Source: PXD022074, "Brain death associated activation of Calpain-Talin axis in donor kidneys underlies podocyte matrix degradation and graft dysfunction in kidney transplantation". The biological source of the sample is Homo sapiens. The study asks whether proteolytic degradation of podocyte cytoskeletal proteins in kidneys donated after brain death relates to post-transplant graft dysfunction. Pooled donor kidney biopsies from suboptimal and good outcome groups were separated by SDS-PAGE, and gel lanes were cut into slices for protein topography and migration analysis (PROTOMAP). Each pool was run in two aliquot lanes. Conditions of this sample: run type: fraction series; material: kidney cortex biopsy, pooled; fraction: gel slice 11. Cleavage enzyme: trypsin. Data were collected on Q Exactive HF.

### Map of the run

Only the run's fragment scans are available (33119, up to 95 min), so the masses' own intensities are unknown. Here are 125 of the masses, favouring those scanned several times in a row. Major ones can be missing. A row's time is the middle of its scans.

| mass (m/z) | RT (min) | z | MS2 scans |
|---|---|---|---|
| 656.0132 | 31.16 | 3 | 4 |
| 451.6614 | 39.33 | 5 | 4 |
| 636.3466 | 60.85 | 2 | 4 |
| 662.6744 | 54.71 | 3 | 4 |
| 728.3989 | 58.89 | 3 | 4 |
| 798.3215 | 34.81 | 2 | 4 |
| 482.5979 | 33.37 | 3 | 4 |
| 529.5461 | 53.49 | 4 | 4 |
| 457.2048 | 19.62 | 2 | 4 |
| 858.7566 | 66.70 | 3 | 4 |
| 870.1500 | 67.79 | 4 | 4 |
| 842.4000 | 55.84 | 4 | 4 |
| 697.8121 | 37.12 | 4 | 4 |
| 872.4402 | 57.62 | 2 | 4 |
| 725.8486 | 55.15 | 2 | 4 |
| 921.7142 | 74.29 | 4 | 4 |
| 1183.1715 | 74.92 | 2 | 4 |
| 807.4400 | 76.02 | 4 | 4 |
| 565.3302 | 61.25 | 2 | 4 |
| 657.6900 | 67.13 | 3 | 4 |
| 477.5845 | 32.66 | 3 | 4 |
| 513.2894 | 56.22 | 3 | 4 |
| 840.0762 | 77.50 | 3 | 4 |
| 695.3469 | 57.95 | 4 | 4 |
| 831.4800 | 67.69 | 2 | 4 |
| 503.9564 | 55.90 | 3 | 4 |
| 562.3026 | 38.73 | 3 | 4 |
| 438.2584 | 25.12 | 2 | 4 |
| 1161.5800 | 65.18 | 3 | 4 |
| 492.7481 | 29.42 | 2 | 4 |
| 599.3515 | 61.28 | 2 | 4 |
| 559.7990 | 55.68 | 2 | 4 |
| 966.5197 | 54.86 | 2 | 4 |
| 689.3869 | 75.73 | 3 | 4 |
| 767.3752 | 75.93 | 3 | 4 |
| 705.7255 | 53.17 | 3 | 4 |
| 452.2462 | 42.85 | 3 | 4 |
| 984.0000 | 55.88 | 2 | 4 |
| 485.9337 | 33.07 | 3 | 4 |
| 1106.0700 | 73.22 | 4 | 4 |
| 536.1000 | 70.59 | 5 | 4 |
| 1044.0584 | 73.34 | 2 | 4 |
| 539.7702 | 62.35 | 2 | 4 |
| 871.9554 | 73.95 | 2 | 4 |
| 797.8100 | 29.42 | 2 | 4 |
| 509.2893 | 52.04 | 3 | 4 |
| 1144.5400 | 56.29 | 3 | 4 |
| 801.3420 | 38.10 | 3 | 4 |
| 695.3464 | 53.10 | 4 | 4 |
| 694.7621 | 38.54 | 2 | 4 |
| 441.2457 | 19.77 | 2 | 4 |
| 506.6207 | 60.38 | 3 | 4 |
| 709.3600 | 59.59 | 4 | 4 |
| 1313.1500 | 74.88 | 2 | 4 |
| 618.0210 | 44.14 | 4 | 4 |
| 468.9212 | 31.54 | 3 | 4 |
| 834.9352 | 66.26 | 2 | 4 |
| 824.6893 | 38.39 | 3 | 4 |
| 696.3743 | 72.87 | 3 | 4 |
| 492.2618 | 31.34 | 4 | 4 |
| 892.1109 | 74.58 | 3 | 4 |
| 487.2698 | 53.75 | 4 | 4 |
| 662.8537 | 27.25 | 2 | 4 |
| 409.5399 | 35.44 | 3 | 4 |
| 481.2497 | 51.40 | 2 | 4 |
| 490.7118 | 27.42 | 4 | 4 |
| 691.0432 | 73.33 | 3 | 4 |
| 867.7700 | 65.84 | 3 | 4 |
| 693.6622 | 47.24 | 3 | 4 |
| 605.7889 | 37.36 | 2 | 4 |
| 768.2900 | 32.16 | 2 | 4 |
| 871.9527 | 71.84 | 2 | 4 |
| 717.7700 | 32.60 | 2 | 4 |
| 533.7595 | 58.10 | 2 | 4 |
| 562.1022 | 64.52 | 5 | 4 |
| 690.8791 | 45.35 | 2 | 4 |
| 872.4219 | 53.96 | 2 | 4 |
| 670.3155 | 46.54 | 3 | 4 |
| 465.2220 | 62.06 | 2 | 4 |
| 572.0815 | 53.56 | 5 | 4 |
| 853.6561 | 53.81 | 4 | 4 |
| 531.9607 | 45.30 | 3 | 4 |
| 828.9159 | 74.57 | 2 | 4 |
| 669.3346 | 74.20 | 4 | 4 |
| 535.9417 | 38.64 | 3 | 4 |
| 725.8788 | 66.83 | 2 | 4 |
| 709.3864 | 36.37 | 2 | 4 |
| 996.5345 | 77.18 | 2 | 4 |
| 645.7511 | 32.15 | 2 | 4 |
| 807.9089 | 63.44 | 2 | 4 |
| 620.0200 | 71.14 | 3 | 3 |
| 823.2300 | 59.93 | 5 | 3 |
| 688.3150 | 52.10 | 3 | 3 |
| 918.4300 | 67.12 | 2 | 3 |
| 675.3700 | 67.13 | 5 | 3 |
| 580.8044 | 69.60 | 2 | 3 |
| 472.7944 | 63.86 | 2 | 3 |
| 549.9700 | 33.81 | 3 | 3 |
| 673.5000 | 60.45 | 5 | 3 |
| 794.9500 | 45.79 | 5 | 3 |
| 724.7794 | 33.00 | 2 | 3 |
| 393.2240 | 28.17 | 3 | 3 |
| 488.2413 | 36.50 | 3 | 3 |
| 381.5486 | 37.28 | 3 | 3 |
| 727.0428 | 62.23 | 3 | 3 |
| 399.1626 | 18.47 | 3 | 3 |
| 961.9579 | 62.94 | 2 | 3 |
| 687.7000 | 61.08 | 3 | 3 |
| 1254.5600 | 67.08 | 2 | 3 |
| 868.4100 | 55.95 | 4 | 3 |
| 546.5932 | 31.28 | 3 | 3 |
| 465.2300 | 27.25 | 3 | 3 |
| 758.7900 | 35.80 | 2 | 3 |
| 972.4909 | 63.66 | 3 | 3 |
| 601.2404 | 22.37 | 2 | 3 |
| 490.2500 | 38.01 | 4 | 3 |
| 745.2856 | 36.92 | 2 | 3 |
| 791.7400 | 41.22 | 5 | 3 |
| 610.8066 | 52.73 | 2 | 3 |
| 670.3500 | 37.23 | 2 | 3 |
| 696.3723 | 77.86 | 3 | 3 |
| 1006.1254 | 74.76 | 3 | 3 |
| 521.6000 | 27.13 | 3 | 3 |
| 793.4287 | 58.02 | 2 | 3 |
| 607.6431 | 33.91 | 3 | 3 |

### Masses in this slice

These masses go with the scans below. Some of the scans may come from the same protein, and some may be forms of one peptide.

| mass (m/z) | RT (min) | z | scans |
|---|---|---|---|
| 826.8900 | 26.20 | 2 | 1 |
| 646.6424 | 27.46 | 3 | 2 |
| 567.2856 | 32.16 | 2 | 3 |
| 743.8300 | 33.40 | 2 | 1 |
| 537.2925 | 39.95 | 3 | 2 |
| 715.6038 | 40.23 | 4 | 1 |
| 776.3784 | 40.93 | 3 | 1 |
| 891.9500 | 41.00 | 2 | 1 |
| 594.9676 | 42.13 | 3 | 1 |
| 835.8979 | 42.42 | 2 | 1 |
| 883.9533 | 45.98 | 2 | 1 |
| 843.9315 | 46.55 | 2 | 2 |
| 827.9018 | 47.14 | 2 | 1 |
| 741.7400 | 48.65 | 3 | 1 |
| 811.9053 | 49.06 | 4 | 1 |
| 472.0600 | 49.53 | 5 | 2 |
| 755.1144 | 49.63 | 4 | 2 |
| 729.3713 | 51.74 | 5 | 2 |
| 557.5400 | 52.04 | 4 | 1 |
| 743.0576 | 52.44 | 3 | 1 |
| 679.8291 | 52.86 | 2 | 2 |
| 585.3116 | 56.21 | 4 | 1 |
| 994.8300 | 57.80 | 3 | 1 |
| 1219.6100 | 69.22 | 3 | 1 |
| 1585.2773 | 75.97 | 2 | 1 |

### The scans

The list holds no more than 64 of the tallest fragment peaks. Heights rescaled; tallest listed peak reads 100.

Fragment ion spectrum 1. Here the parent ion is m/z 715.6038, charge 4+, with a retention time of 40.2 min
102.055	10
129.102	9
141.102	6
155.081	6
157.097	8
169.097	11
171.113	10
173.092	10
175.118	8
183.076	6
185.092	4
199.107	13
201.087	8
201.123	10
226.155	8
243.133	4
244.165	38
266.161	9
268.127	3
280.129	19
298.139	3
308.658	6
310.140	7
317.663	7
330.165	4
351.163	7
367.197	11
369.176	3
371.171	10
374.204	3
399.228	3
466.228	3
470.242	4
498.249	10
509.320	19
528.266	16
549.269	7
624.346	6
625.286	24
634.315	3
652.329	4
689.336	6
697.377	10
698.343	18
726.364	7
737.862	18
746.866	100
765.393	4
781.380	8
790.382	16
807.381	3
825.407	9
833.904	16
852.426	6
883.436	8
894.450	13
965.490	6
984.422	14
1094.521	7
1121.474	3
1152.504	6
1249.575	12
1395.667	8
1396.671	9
Ion assignments: y2 244.165, y4 509.320, y5 624.346, y12 1395.667, y12++ 698.343, y13++ 746.866, y13+++ 498.249, y14++ 790.382, y15++ 833.904, y16++ 883.436, b2 201.087, b3 298.139, b4 369.176, b5 466.228, b9 852.426, b10 965.490, b11 1094.521, y1-H2O 129.102, y2-H2O 226.155, y12-H2O++ 689.336, y13-H2O++ 737.862, y14-H2O++ 781.380, b2-H2O 183.076, b3-H2O 280.129, b4-H2O 351.163, b6-H2O 549.269, a1 102.055, a2 173.092, int(AP-CO) 141.102, int(SP-CO) 157.097, int(AP) 169.097, int(PT-CO) 171.113, int(SP) 185.092, int(PT) 199.107, int(SL) 201.123, int(LE) 243.133, int(HK) 266.161, int(PPD) 310.140, int(SLE) 330.165, int(PAPT) 367.197, int(PTSLE) 528.266, y12 isotope 1396.671
Proposed sequence: EAPAPTPTSLEVSSPPDTTEEVDHKPK
Estimated confidence: confident

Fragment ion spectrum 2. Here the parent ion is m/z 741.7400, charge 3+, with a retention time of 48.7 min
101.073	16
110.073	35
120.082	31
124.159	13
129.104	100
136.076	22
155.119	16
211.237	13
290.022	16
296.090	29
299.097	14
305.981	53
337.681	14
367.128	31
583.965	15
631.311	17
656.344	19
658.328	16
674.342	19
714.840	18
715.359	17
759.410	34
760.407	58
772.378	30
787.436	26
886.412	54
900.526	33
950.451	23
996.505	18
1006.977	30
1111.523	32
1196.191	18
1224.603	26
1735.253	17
Ion assignments: y9 996.505, y10 1111.523, y11 1224.603, b7 674.342, b7++ 337.681, b8 787.436, b9 900.526, y1-H2O 129.104, b7-H2O 656.344, imm(Y) 136.076
Proposed sequence: KSGNSVTLLVLDGDSYEKAVK
Estimated confidence: probable

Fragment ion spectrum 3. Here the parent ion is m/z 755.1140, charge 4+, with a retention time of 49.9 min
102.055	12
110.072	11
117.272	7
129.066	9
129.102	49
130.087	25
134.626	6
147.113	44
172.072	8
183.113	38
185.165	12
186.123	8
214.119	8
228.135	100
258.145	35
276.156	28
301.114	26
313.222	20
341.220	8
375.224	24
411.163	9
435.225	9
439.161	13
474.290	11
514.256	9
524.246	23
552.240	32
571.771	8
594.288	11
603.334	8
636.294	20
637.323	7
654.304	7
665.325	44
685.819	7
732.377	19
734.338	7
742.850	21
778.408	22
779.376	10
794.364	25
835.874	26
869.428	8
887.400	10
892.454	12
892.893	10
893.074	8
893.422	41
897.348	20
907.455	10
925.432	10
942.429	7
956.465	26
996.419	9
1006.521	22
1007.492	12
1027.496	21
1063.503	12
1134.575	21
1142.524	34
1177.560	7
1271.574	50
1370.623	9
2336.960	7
Ion assignments: y1 147.113, y2 276.156, y3 375.224, y4 474.290, y5 603.334, y6 732.377, y7 869.428, y7++ 435.225, y8 956.465, y9 1027.496, y9++ 514.256, y10 1142.524, y10++ 571.771, y11 1271.574, y11++ 636.294, y12 1370.623, y12++ 685.819, y13++ 742.850, y15++ 835.874, y16++ 892.893, y17++ 942.429, y19++ 1063.503, y24+++ 893.074, b2 129.066, b3 228.135, b4 341.220, b8 779.376, b9 892.454, b11 1134.575, y1-H2O 129.102, y1-NH3 130.087, y2-H2O 258.145, y13-NH3++ 734.338, a4 313.222, int(NG) 172.072, int(VN-CO) 186.123, int(VN) 214.119, int(NGE) 301.114, int(DASH) 411.163, imm(E) 102.055, imm(H) 110.072
Proposed sequence: AGVLADDHLIEVNGENVEDASHEEVVEK
Estimated confidence: confident

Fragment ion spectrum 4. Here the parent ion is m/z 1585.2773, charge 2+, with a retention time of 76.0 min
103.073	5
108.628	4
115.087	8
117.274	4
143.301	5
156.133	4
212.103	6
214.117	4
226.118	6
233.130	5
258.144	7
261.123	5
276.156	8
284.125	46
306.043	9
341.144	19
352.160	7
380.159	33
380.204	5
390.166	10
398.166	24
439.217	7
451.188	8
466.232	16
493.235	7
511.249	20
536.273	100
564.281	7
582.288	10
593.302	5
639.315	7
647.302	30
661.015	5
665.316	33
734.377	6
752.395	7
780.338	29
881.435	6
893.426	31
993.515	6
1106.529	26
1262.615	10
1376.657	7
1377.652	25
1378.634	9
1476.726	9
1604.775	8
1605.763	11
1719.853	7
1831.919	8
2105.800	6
Ion assignments: y2 276.156, y3 439.217, y4 536.273, y5 665.316, y6 780.338, y7 893.426, y9 1106.529, y11 1262.615, y12 1376.657, y14 1604.775, b3 212.103, b5 398.166, b6 511.249, b7 582.288, b8 639.315, b9 752.395, b10 881.435, y2-H2O 258.144, y5-H2O 647.302, b5-H2O 380.159, b6-H2O 493.235, b7-H2O 564.281, b9-H2O 734.377, int(VN) 214.117, int(GPA) 226.118, int(PY-CO) 233.130, int(PY) 261.123, int(PAD) 284.125, int(GPAD) 341.144, int(EPY) 390.166
Proposed sequence: GGPADLAGLEDEDVIIEVNGVNVLDEPYEK
Estimated confidence: confident

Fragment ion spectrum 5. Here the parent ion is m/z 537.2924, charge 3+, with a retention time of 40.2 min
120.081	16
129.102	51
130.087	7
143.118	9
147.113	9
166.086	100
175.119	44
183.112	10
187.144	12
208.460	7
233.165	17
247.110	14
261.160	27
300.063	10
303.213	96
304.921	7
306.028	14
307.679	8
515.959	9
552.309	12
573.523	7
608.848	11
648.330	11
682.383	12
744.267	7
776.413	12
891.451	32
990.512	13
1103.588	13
Ion assignments: y1 175.119, y2 303.213, y5 648.330, y6 776.413, y7 891.451, y8 990.512, y9 1103.588, y9++ 552.309, y10++ 608.848, y11++ 682.383, b2 247.110, b2-CH4SO 183.112, parent-CH4SO+++ 515.959, int(FL-CO) 233.165, int(FL) 261.160, imm(F) 120.081
Proposed sequence: VM[Oxidation]FLLVDKETDKR
Estimated confidence: confident

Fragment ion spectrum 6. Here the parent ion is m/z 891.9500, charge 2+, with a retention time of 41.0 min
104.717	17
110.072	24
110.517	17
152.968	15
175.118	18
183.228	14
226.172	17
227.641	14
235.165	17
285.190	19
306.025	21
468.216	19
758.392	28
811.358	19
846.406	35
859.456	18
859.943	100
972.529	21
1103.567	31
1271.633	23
Ion assignments: y1 175.118, y7 758.392, y8 859.456, y9 972.529, b3 285.190, b7 811.358, y12-CH4SO 1271.633, parent-CH4SO++ 859.943
Proposed sequence: KGVYM[Oxidation]TDITPQGVAMR
Estimated confidence: probable

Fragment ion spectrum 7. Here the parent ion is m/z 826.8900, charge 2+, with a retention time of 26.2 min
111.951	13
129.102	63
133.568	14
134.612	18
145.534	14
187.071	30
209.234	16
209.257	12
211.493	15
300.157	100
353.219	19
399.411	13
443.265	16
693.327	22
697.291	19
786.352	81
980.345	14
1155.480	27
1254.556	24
Ion assignments: y10 1155.480, y11 1254.556, b2 187.071, b3 300.157, y1-H2O 129.102
Proposed sequence: EGIVVESNHDSHMAK
Estimated confidence: probable

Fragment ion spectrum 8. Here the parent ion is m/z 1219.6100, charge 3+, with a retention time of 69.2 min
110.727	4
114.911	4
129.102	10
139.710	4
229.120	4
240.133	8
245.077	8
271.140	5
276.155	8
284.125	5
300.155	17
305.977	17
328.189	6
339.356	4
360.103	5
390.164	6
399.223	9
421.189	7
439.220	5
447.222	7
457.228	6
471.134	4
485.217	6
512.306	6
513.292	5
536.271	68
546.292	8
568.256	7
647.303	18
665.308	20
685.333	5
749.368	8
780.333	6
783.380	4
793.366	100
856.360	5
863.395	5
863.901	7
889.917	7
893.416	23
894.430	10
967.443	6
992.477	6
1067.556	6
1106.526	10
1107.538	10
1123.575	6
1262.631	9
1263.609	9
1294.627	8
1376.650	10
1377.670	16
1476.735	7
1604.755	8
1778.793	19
Ion assignments: y2 276.155, y3 439.220, y4 536.271, y5 665.308, y6 780.333, y7 893.416, y7++ 447.222, y8 992.477, y9 1106.526, y11 1262.631, y12 1376.650, y14 1604.755, y23++ 1294.627, b2 229.120, b6++ 300.155, b12 1123.575, y1-H2O 129.102, y5-H2O 647.303, y25-H2O++ 1377.670, int(VNG) 271.140, int(PAD) 284.125, int(DED) 360.103, int(EPY) 390.164, int(EDVI) 457.228, y9 isotope 1107.538
Proposed sequence: EVQKGGPADLAGLEDEDVIIEVNGVNVLDEPYEK isolated at M+3
Estimated confidence: probable

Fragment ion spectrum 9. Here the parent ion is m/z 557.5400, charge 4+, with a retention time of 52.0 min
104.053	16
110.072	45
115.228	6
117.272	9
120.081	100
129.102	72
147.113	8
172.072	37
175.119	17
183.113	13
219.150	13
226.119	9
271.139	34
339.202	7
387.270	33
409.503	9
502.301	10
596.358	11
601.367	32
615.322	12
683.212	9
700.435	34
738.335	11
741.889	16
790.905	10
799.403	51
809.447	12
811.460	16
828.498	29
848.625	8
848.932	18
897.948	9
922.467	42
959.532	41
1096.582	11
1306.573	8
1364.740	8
Ion assignments: y1 175.119, y3 387.270, y4 502.301, y5 601.367, y6 700.435, y7 828.498, y8 959.532, y9 1096.582, y12++ 741.889, y13++ 799.403, y14++ 848.932, y15++ 922.467, y15+++ 615.322, y7-NH3 811.460, int(NG) 172.072, int(NGV) 271.139, imm(M) 104.053, imm(H) 110.072, imm(F) 120.081
Proposed sequence: INGVFVDKEEHMQVVDLVR
Estimated confidence: probable

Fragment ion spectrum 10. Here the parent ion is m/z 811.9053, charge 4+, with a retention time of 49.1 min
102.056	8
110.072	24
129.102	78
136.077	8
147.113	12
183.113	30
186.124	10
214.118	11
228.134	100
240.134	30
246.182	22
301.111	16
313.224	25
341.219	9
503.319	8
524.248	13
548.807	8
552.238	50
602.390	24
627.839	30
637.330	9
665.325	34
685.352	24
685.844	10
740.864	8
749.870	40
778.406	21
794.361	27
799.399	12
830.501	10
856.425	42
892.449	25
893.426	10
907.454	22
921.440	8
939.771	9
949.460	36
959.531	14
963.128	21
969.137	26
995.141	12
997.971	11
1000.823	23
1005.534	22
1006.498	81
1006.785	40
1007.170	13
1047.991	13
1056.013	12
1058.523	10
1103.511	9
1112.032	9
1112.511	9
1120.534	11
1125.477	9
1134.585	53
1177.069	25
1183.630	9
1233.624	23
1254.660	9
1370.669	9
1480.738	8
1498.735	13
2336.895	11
Against scan 3, this peptide measures about 227.17 Da heavier. Shared peaks include scan 3's b3, b4, b9, b11 and y1. Moved by the same mass, divided by the ion's charge: that scan's y2 to 503.319 (y4 here), y3 to 602.390 (y5 here), y5 to 830.501 (y7 here), y6 to 959.531 (y8 here), y7++ to 548.807 (y9++ here).
Ion assignments: y1 147.113, y2 246.182, y4 503.319, y5 602.390, y7 830.501, y8 959.531, y9++ 548.807, y10 1183.630, y11 1254.660, y11++ 627.839, y12++ 685.352, y13 1498.735, y13++ 749.870, y14++ 799.399, y15++ 856.425, y17++ 949.460, y18++ 1006.498, y19++ 1056.013, y20++ 1120.534, y21++ 1177.069, y29+++ 1058.523, b3 228.134, b4 341.219, b9 892.449, b10 1005.534, b11 1134.585, b12 1233.624, y1-H2O 129.102, y13-H2O 1480.738, y13-H2O++ 740.864, y18-NH3++ 997.971, y20-NH3++ 1112.032, a4 313.224, int(VN-CO) 186.124, int(VN) 214.118, int(NGE) 301.111, imm(E) 102.056, imm(H) 110.072
Proposed sequence: AGVLADDHLIEVNGENVEDASHEEVVEKVK
Estimated confidence: confident

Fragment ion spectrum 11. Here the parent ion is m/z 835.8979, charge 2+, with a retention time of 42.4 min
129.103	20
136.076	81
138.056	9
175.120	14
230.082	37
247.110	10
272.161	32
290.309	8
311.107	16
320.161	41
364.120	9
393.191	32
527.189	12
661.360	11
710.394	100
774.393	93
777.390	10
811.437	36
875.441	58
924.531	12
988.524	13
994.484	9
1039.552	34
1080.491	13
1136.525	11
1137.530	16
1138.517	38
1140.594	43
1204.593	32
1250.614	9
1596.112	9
Ion assignments: y1 175.120, y3 393.191, y7 774.393, y8 875.441, y9 988.524, y11 1204.593, b3 320.161, y7-CH4SO 710.394, y9-CH4SO 924.531, y10-CH4SO 1039.552, a2 129.103, int(YM[Oxidation]) 311.107, int(M[Oxidation]TD) 364.120, imm(Y) 136.076
Proposed sequence: GVYM[Oxidation]TDITPQGVAM[Oxidation]R
Estimated confidence: confident

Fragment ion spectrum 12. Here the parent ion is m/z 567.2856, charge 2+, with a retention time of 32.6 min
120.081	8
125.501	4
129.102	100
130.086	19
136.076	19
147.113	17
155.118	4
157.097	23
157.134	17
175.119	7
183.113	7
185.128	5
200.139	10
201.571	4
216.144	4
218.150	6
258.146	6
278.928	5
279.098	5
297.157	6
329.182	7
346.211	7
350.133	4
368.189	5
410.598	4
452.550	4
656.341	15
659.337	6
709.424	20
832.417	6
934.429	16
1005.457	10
Ion assignments: y1 147.113, y2 218.150, y3 346.211, y5 656.341, y7 934.429, y8 1005.457, b2 200.139, y1-H2O 129.102, y1-NH3 130.086, y3-NH3 329.182, b2-NH3 183.113, int(AYD) 350.133, imm(F) 120.081, imm(Y) 136.076
Proposed sequence: KAYDYFQAK
Estimated confidence: confident

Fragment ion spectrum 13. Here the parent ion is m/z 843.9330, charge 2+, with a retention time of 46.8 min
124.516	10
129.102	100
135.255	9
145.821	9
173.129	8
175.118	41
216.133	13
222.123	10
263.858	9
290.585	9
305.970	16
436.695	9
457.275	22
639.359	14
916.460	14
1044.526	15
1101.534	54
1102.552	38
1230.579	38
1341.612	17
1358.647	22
Ion assignments: y1 175.118, y5 639.359, y7 916.460, y8 1044.526, y9 1101.534, y10 1230.579, y11 1358.647, b4 457.275, y11-NH3 1341.612, a2 173.129, int(SK) 216.133
Proposed sequence: LSKQEGQNYGFFLR
Estimated confidence: confident

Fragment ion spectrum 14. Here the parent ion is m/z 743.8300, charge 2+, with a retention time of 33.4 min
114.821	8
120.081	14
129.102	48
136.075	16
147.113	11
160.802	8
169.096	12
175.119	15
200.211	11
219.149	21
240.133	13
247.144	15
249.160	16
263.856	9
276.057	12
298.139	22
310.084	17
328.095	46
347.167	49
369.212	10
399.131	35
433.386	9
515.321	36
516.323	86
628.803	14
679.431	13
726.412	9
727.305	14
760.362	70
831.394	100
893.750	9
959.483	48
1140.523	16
Ion assignments: y1 175.119, y3 347.167, y7 760.362, y8 831.394, y9 959.483, b3 328.095, b4 399.131, b7 727.305, b3-H2O 310.084, int(PA) 169.096, int(PAE) 298.139
Proposed sequence: C[Pyro-carbamidomethyl]SPAEKAGLQDGDR
Estimated confidence: likely

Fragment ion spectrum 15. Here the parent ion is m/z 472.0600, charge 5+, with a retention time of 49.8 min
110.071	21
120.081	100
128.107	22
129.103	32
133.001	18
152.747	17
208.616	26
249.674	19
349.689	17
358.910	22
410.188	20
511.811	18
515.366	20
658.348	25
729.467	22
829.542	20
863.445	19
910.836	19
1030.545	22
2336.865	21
Ion assignments: y4 515.366, y6 729.467, b15++ 863.445, y1-H2O 129.103, y4-NH3++ 249.674, imm(H) 110.071, imm(F) 120.081
Proposed sequence: INGVFVDKEEHMQVVDLVRK isolated at M+1
Estimated confidence: possible
Not ruled out: IN[Deamidated]GVFVDKEEHMQVVDLVRK (unlikely)
The 1 Da shift has two readings: isotope or deamidation.

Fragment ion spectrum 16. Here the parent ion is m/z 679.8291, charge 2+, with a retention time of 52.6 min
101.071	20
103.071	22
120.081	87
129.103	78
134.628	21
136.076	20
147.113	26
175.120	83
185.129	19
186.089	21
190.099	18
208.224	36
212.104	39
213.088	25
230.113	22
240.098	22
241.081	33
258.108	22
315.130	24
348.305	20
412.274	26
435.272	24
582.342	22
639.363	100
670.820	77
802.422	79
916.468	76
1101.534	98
Relative to scan 13, this peptide measures about 328.21 Da lighter. Recurring here: scan 13's y1, y5 and y7.
Ion assignments: y1 175.120, y3 435.272, y4 582.342, y5 639.363, y6 802.422, y7 916.468, b2 258.108, b3 315.130, b2-H2O 240.098, b2-NH3 241.081, a1 101.071, a2 230.113, parent-H2O++ 670.820, int(GQ) 186.089, imm(F) 120.081, imm(Y) 136.076
Proposed sequence: QEGQNYGFFLR
Estimated confidence: confident

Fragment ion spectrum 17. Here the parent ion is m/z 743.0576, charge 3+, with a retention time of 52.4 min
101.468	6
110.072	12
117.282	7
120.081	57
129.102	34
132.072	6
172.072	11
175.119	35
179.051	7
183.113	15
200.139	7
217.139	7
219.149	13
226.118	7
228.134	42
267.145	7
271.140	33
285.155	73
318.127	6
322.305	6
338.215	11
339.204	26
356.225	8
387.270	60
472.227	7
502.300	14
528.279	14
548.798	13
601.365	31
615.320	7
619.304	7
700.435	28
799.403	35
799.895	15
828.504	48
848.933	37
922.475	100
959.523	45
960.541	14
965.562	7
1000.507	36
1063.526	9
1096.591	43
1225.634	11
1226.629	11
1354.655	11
The same neutral mass as scan 9, in a different charge state and at about the same time. The peaks in common include scan 9's y4, y5, y6, y8, y9, y13++, y14++ and y15++.
Ion assignments: y1 175.119, y3 387.270, y4 502.300, y5 601.365, y6 700.435, y8 959.523, y9 1096.591, y9++ 548.798, y10 1225.634, y13++ 799.403, y14++ 848.933, y15++ 922.475, y17++ 1000.507, b2 228.134, b3 285.155, b3-H2O 267.145, a2 200.139, int(NG) 172.072, int(NGV) 271.140, imm(H) 110.072, imm(F) 120.081, y10 isotope 1226.629
Proposed sequence: INGVFVDKEEHMQVVDLVR
Estimated confidence: confident

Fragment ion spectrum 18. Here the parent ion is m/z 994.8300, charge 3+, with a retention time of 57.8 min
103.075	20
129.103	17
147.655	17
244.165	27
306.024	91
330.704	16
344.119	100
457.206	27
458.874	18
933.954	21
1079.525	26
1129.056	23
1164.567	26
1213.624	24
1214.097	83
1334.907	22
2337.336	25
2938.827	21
Ion assignments: y10 1213.624, y19++ 1079.525, y20++ 1129.056, y21++ 1164.567, y22++ 1214.097, b3 344.119, b4 457.206, y1-H2O 129.103
Proposed sequence: NNDLVVAVNGESVETLDHDSVVEMIRK
Estimated confidence: probable

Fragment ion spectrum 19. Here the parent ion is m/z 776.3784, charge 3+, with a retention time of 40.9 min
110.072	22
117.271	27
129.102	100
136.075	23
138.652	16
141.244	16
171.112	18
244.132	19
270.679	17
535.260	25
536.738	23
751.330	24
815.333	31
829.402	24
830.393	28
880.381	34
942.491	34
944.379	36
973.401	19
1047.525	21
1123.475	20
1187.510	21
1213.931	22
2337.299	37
Ion assignments: none
Proposed sequence: unidentified

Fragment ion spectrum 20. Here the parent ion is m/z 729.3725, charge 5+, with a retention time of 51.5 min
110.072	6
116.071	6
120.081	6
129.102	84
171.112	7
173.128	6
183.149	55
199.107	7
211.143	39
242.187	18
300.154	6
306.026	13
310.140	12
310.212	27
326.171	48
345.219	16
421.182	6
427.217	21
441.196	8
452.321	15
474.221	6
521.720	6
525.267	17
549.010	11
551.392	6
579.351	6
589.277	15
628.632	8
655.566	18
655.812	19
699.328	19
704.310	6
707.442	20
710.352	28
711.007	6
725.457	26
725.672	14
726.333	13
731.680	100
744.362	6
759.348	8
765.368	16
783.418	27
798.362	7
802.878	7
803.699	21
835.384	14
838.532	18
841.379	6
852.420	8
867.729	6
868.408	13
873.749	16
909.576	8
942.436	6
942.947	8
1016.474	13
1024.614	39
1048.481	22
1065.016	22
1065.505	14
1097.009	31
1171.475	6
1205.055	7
Ion assignments: y5 589.277, y6 704.310, y7 841.379, y7++ 421.182, y9++ 521.720, y10 1171.475, y17++ 942.436, y17+++ 628.632, y19++ 1048.481, y19+++ 699.328, y20++ 1097.009, y20+++ 731.680, y21+++ 765.368, y22++ 1205.055, y22+++ 803.699, y24+++ 873.749, b2 242.187, b4 452.321, b5 551.392, b7 725.457, b8 838.532, b9 909.576, b10 1024.614, y1-H2O 129.102, y20-CH4SO++ 1065.016, b7-H2O 707.442, int(GI) 171.112, int(IP-CO) 183.149, int(TP) 199.107, int(IP) 211.143, int(LAD) 300.154, int(PPD) 310.140, int(PIV) 310.212, int(DPL) 326.171, int(PLDT) 427.217, int(DPLD) 441.196, int(PPDSK) 525.267, imm(H) 110.072
Proposed sequence: KIPIVSSLADPLDTPPDSKEGIVVESNHDSHM[Oxidation]AK
Estimated confidence: confident

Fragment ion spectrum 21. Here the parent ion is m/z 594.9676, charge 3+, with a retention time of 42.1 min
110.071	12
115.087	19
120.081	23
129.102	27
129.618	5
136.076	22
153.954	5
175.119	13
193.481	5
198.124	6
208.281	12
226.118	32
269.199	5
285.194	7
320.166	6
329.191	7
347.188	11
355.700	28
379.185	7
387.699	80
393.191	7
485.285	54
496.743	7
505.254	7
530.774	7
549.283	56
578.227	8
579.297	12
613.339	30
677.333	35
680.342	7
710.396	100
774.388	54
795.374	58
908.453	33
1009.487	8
Against scan 11, this peptide measures about 112.10 Da heavier. Recurring here: scan 11's y1, y3 and y7.
Ion assignments: y1 175.119, y3 393.191, y5 549.283, y6 677.333, y7 774.388, y7++ 387.699, b3 285.194, b5 579.297, b6 680.342, b7 795.374, b8 908.453, b9 1009.487, b9++ 505.254, y3-CH4SO 329.191, y5-CH4SO 485.285, y6-CH4SO 613.339, y7-CH4SO 710.396, y7-CH4SO++ 355.700, y7-NH3++ 379.185, b9-NH3++ 496.743, int(PQ-CO) 198.124, int(PQ) 226.118, imm(Y) 136.076
Proposed sequence: KGVYMTDITPQGVAM[Oxidation]R
Estimated confidence: confident

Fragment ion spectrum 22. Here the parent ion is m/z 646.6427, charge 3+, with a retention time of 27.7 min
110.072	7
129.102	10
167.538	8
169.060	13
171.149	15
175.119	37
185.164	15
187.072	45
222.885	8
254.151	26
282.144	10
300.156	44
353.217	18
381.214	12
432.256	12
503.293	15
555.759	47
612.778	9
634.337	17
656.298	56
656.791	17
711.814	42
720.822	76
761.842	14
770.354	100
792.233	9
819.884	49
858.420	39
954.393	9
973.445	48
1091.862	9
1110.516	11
Ion assignments: y1 175.119, y3 432.256, y4 503.293, y5 634.337, y7 858.420, y8 973.445, y9 1110.516, y9++ 555.759, y10++ 612.778, y11++ 656.298, y12++ 720.822, y13++ 770.354, y14++ 819.884, b2 187.072, b3 300.156, y12-H2O++ 711.814, y13-NH3++ 761.842, b2-H2O 169.060, b3-H2O 282.144, b4-H2O 381.214, imm(H) 110.072
Proposed sequence: EGIVVESNHDSHMAKER
Estimated confidence: confident

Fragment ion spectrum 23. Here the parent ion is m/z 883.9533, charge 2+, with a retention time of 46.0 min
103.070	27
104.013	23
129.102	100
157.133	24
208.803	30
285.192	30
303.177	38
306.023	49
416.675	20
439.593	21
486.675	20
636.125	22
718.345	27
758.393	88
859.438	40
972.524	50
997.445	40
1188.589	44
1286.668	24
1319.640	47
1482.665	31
Relative to scan 6, this peptide measures about 15.99 Da lighter. Shared peaks include that scan's b3, y7, y8 and y9.
Ion assignments: y7 758.393, y8 859.438, y9 972.524, y11 1188.589, y12 1319.640, b3 285.192
Proposed sequence: KGVYMTDITPQGVAMR
Estimated confidence: probable

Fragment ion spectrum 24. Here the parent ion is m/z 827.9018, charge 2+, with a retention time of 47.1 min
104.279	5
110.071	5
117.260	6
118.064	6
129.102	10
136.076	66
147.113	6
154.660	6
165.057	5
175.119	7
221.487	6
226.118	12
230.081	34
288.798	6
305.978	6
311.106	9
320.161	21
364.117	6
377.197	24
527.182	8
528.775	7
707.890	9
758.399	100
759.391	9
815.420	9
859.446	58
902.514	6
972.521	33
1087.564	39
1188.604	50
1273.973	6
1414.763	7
Against scan 11, this peptide measures about 15.99 Da lighter. Recurring here: that scan's b3 and y1. Moved by the same mass: that scan's y3 to 377.197, y7 to 758.399, y8 to 859.446, y11 to 1188.604.
Ion assignments: y1 175.119, y3 377.197, y7 758.399, y8 859.446, y10 1087.564, y11 1188.604, b3 320.161, a2 129.102, int(PQ) 226.118, int(YM[Oxidation]) 311.106, int(M[Oxidation]TD) 364.117, int(YM[Oxidation]TD) 527.182, imm(Y) 136.076
Proposed sequence: GVYM[Oxidation]TDITPQGVAMR
Estimated confidence: confident

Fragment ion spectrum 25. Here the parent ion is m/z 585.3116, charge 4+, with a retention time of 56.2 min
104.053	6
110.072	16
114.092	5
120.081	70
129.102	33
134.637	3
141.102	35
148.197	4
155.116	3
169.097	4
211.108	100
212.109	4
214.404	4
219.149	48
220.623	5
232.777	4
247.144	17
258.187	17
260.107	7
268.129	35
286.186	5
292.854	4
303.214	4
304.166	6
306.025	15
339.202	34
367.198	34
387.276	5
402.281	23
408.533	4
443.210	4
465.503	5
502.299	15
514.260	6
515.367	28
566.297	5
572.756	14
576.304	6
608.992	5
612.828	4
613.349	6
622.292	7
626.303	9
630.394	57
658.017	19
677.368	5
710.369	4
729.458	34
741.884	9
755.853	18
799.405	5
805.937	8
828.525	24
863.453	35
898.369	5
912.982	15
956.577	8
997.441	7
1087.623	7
Ion assignments: y2 303.214, y3 402.281, y4 515.367, y4++ 258.187, y5 630.394, y6 729.458, y7 828.525, y8 956.577, y9 1087.623, y11++ 677.368, y12++ 741.884, y13++ 805.937, y14++ 863.453, y15++ 912.982, y15+++ 608.992, y16+++ 658.017, b2 211.108, b3 268.129, b4 367.198, b5 514.260, b11++ 626.303, b13++ 755.853, y1-H2O 129.102, y2-NH3 286.186, a4 339.202, int(VF-CO) 219.149, int(VF) 247.144, int(MQ) 260.107, int(GVF) 304.166, imm(M) 104.053, imm(H) 110.072, imm(F) 120.081, b2 isotope 212.109
Proposed sequence: IN[Ammonia-loss]GVFVDKEEHMQVVDLVRK
Estimated confidence: likely

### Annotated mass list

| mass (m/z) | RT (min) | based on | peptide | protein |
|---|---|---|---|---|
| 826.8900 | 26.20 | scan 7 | EGIVVESNHDSHMAK | PDZK1 |
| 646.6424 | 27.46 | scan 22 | EGIVVESNHDSHMAKER | PDZK1 |
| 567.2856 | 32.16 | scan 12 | KAYDYFQAK | PDZK1 (or a close relative) |
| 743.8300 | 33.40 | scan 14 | C[Pyro-carbamidomethyl]SPAEKAGLQDGDR (uncertain) | PDZK1, if the peptide is right |
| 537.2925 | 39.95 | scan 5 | VM[Oxidation]FLLVDKETDKR | PDZK1 (or a close relative) |
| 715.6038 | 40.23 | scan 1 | EAPAPTPTSLEVSSPPDTTEEVDHKPK | PDZK1 |
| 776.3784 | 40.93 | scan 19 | unknown | - |
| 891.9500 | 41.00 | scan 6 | KGVYM[Oxidation]TDITPQGVAMR | PDZK1 (or a close relative) |
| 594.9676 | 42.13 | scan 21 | KGVYMTDITPQGVAM[Oxidation]R | PDZK1 (or a close relative) |
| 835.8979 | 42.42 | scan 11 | GVYM[Oxidation]TDITPQGVAM[Oxidation]R | PDZK1 (or a close relative) |
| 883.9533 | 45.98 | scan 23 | KGVYMTDITPQGVAMR | PDZK1 (or a close relative) |
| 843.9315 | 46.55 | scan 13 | LSKQEGQNYGFFLR | PDZK1 |
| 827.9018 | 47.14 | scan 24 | GVYM[Oxidation]TDITPQGVAMR | PDZK1 (or a close relative) |
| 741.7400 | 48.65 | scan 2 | KSGNSVTLLVLDGDSYEKAVK | PDZK1 |
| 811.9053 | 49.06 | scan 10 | AGVLADDHLIEVNGENVEDASHEEVVEKVK | PDZK1 (or a close relative) |
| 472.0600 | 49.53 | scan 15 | INGVFVDKEEHMQVVDLVRK isolated at M+1 (only a guess) | PDZK1, if the peptide is right |
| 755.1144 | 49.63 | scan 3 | AGVLADDHLIEVNGENVEDASHEEVVEK | PDZK1 (or a close relative) |
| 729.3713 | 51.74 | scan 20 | KIPIVSSLADPLDTPPDSKEGIVVESNHDSHM[Oxidation]AK | PDZK1 |
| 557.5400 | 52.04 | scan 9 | INGVFVDKEEHMQVVDLVR | PDZK1 |
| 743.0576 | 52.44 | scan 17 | INGVFVDKEEHMQVVDLVR | PDZK1 |
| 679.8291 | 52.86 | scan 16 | QEGQNYGFFLR | PDZK1 |
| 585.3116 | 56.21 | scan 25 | IN[Ammonia-loss]GVFVDKEEHMQVVDLVRK (uncertain) | PDZK1, if the peptide is right |
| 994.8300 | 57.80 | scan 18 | NNDLVVAVNGESVETLDHDSVVEMIRK | PDZK1 (or a close relative) |
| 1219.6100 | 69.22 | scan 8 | EVQKGGPADLAGLEDEDVIIEVNGVNVLDEPYEK isolated at M+3 | PDZK1 (or a close relative) |
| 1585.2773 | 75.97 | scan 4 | GGPADLAGLEDEDVIIEVNGVNVLDEPYEK | PDZK1 (or a close relative) |

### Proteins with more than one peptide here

- Scans 1, 2, 3, 4, 5, 6, 7, 8, 9, 10, 11, 12, 13, 16, 17, 18, 20, 21, 22, 23 and 24: 17 peptides of Na(+)/H(+) exchange regulatory cofactor NHE-RF3 (PDZK1, Q5T2W1). These scans cover residues 12-25, 58-97, 156-201, 207-219, 284-310, 351-377, 405-438 and 458-502 of its 519 residues. 9 of the peptides could also come from a close relative. Scans 14, 15 and 25 may belong here too.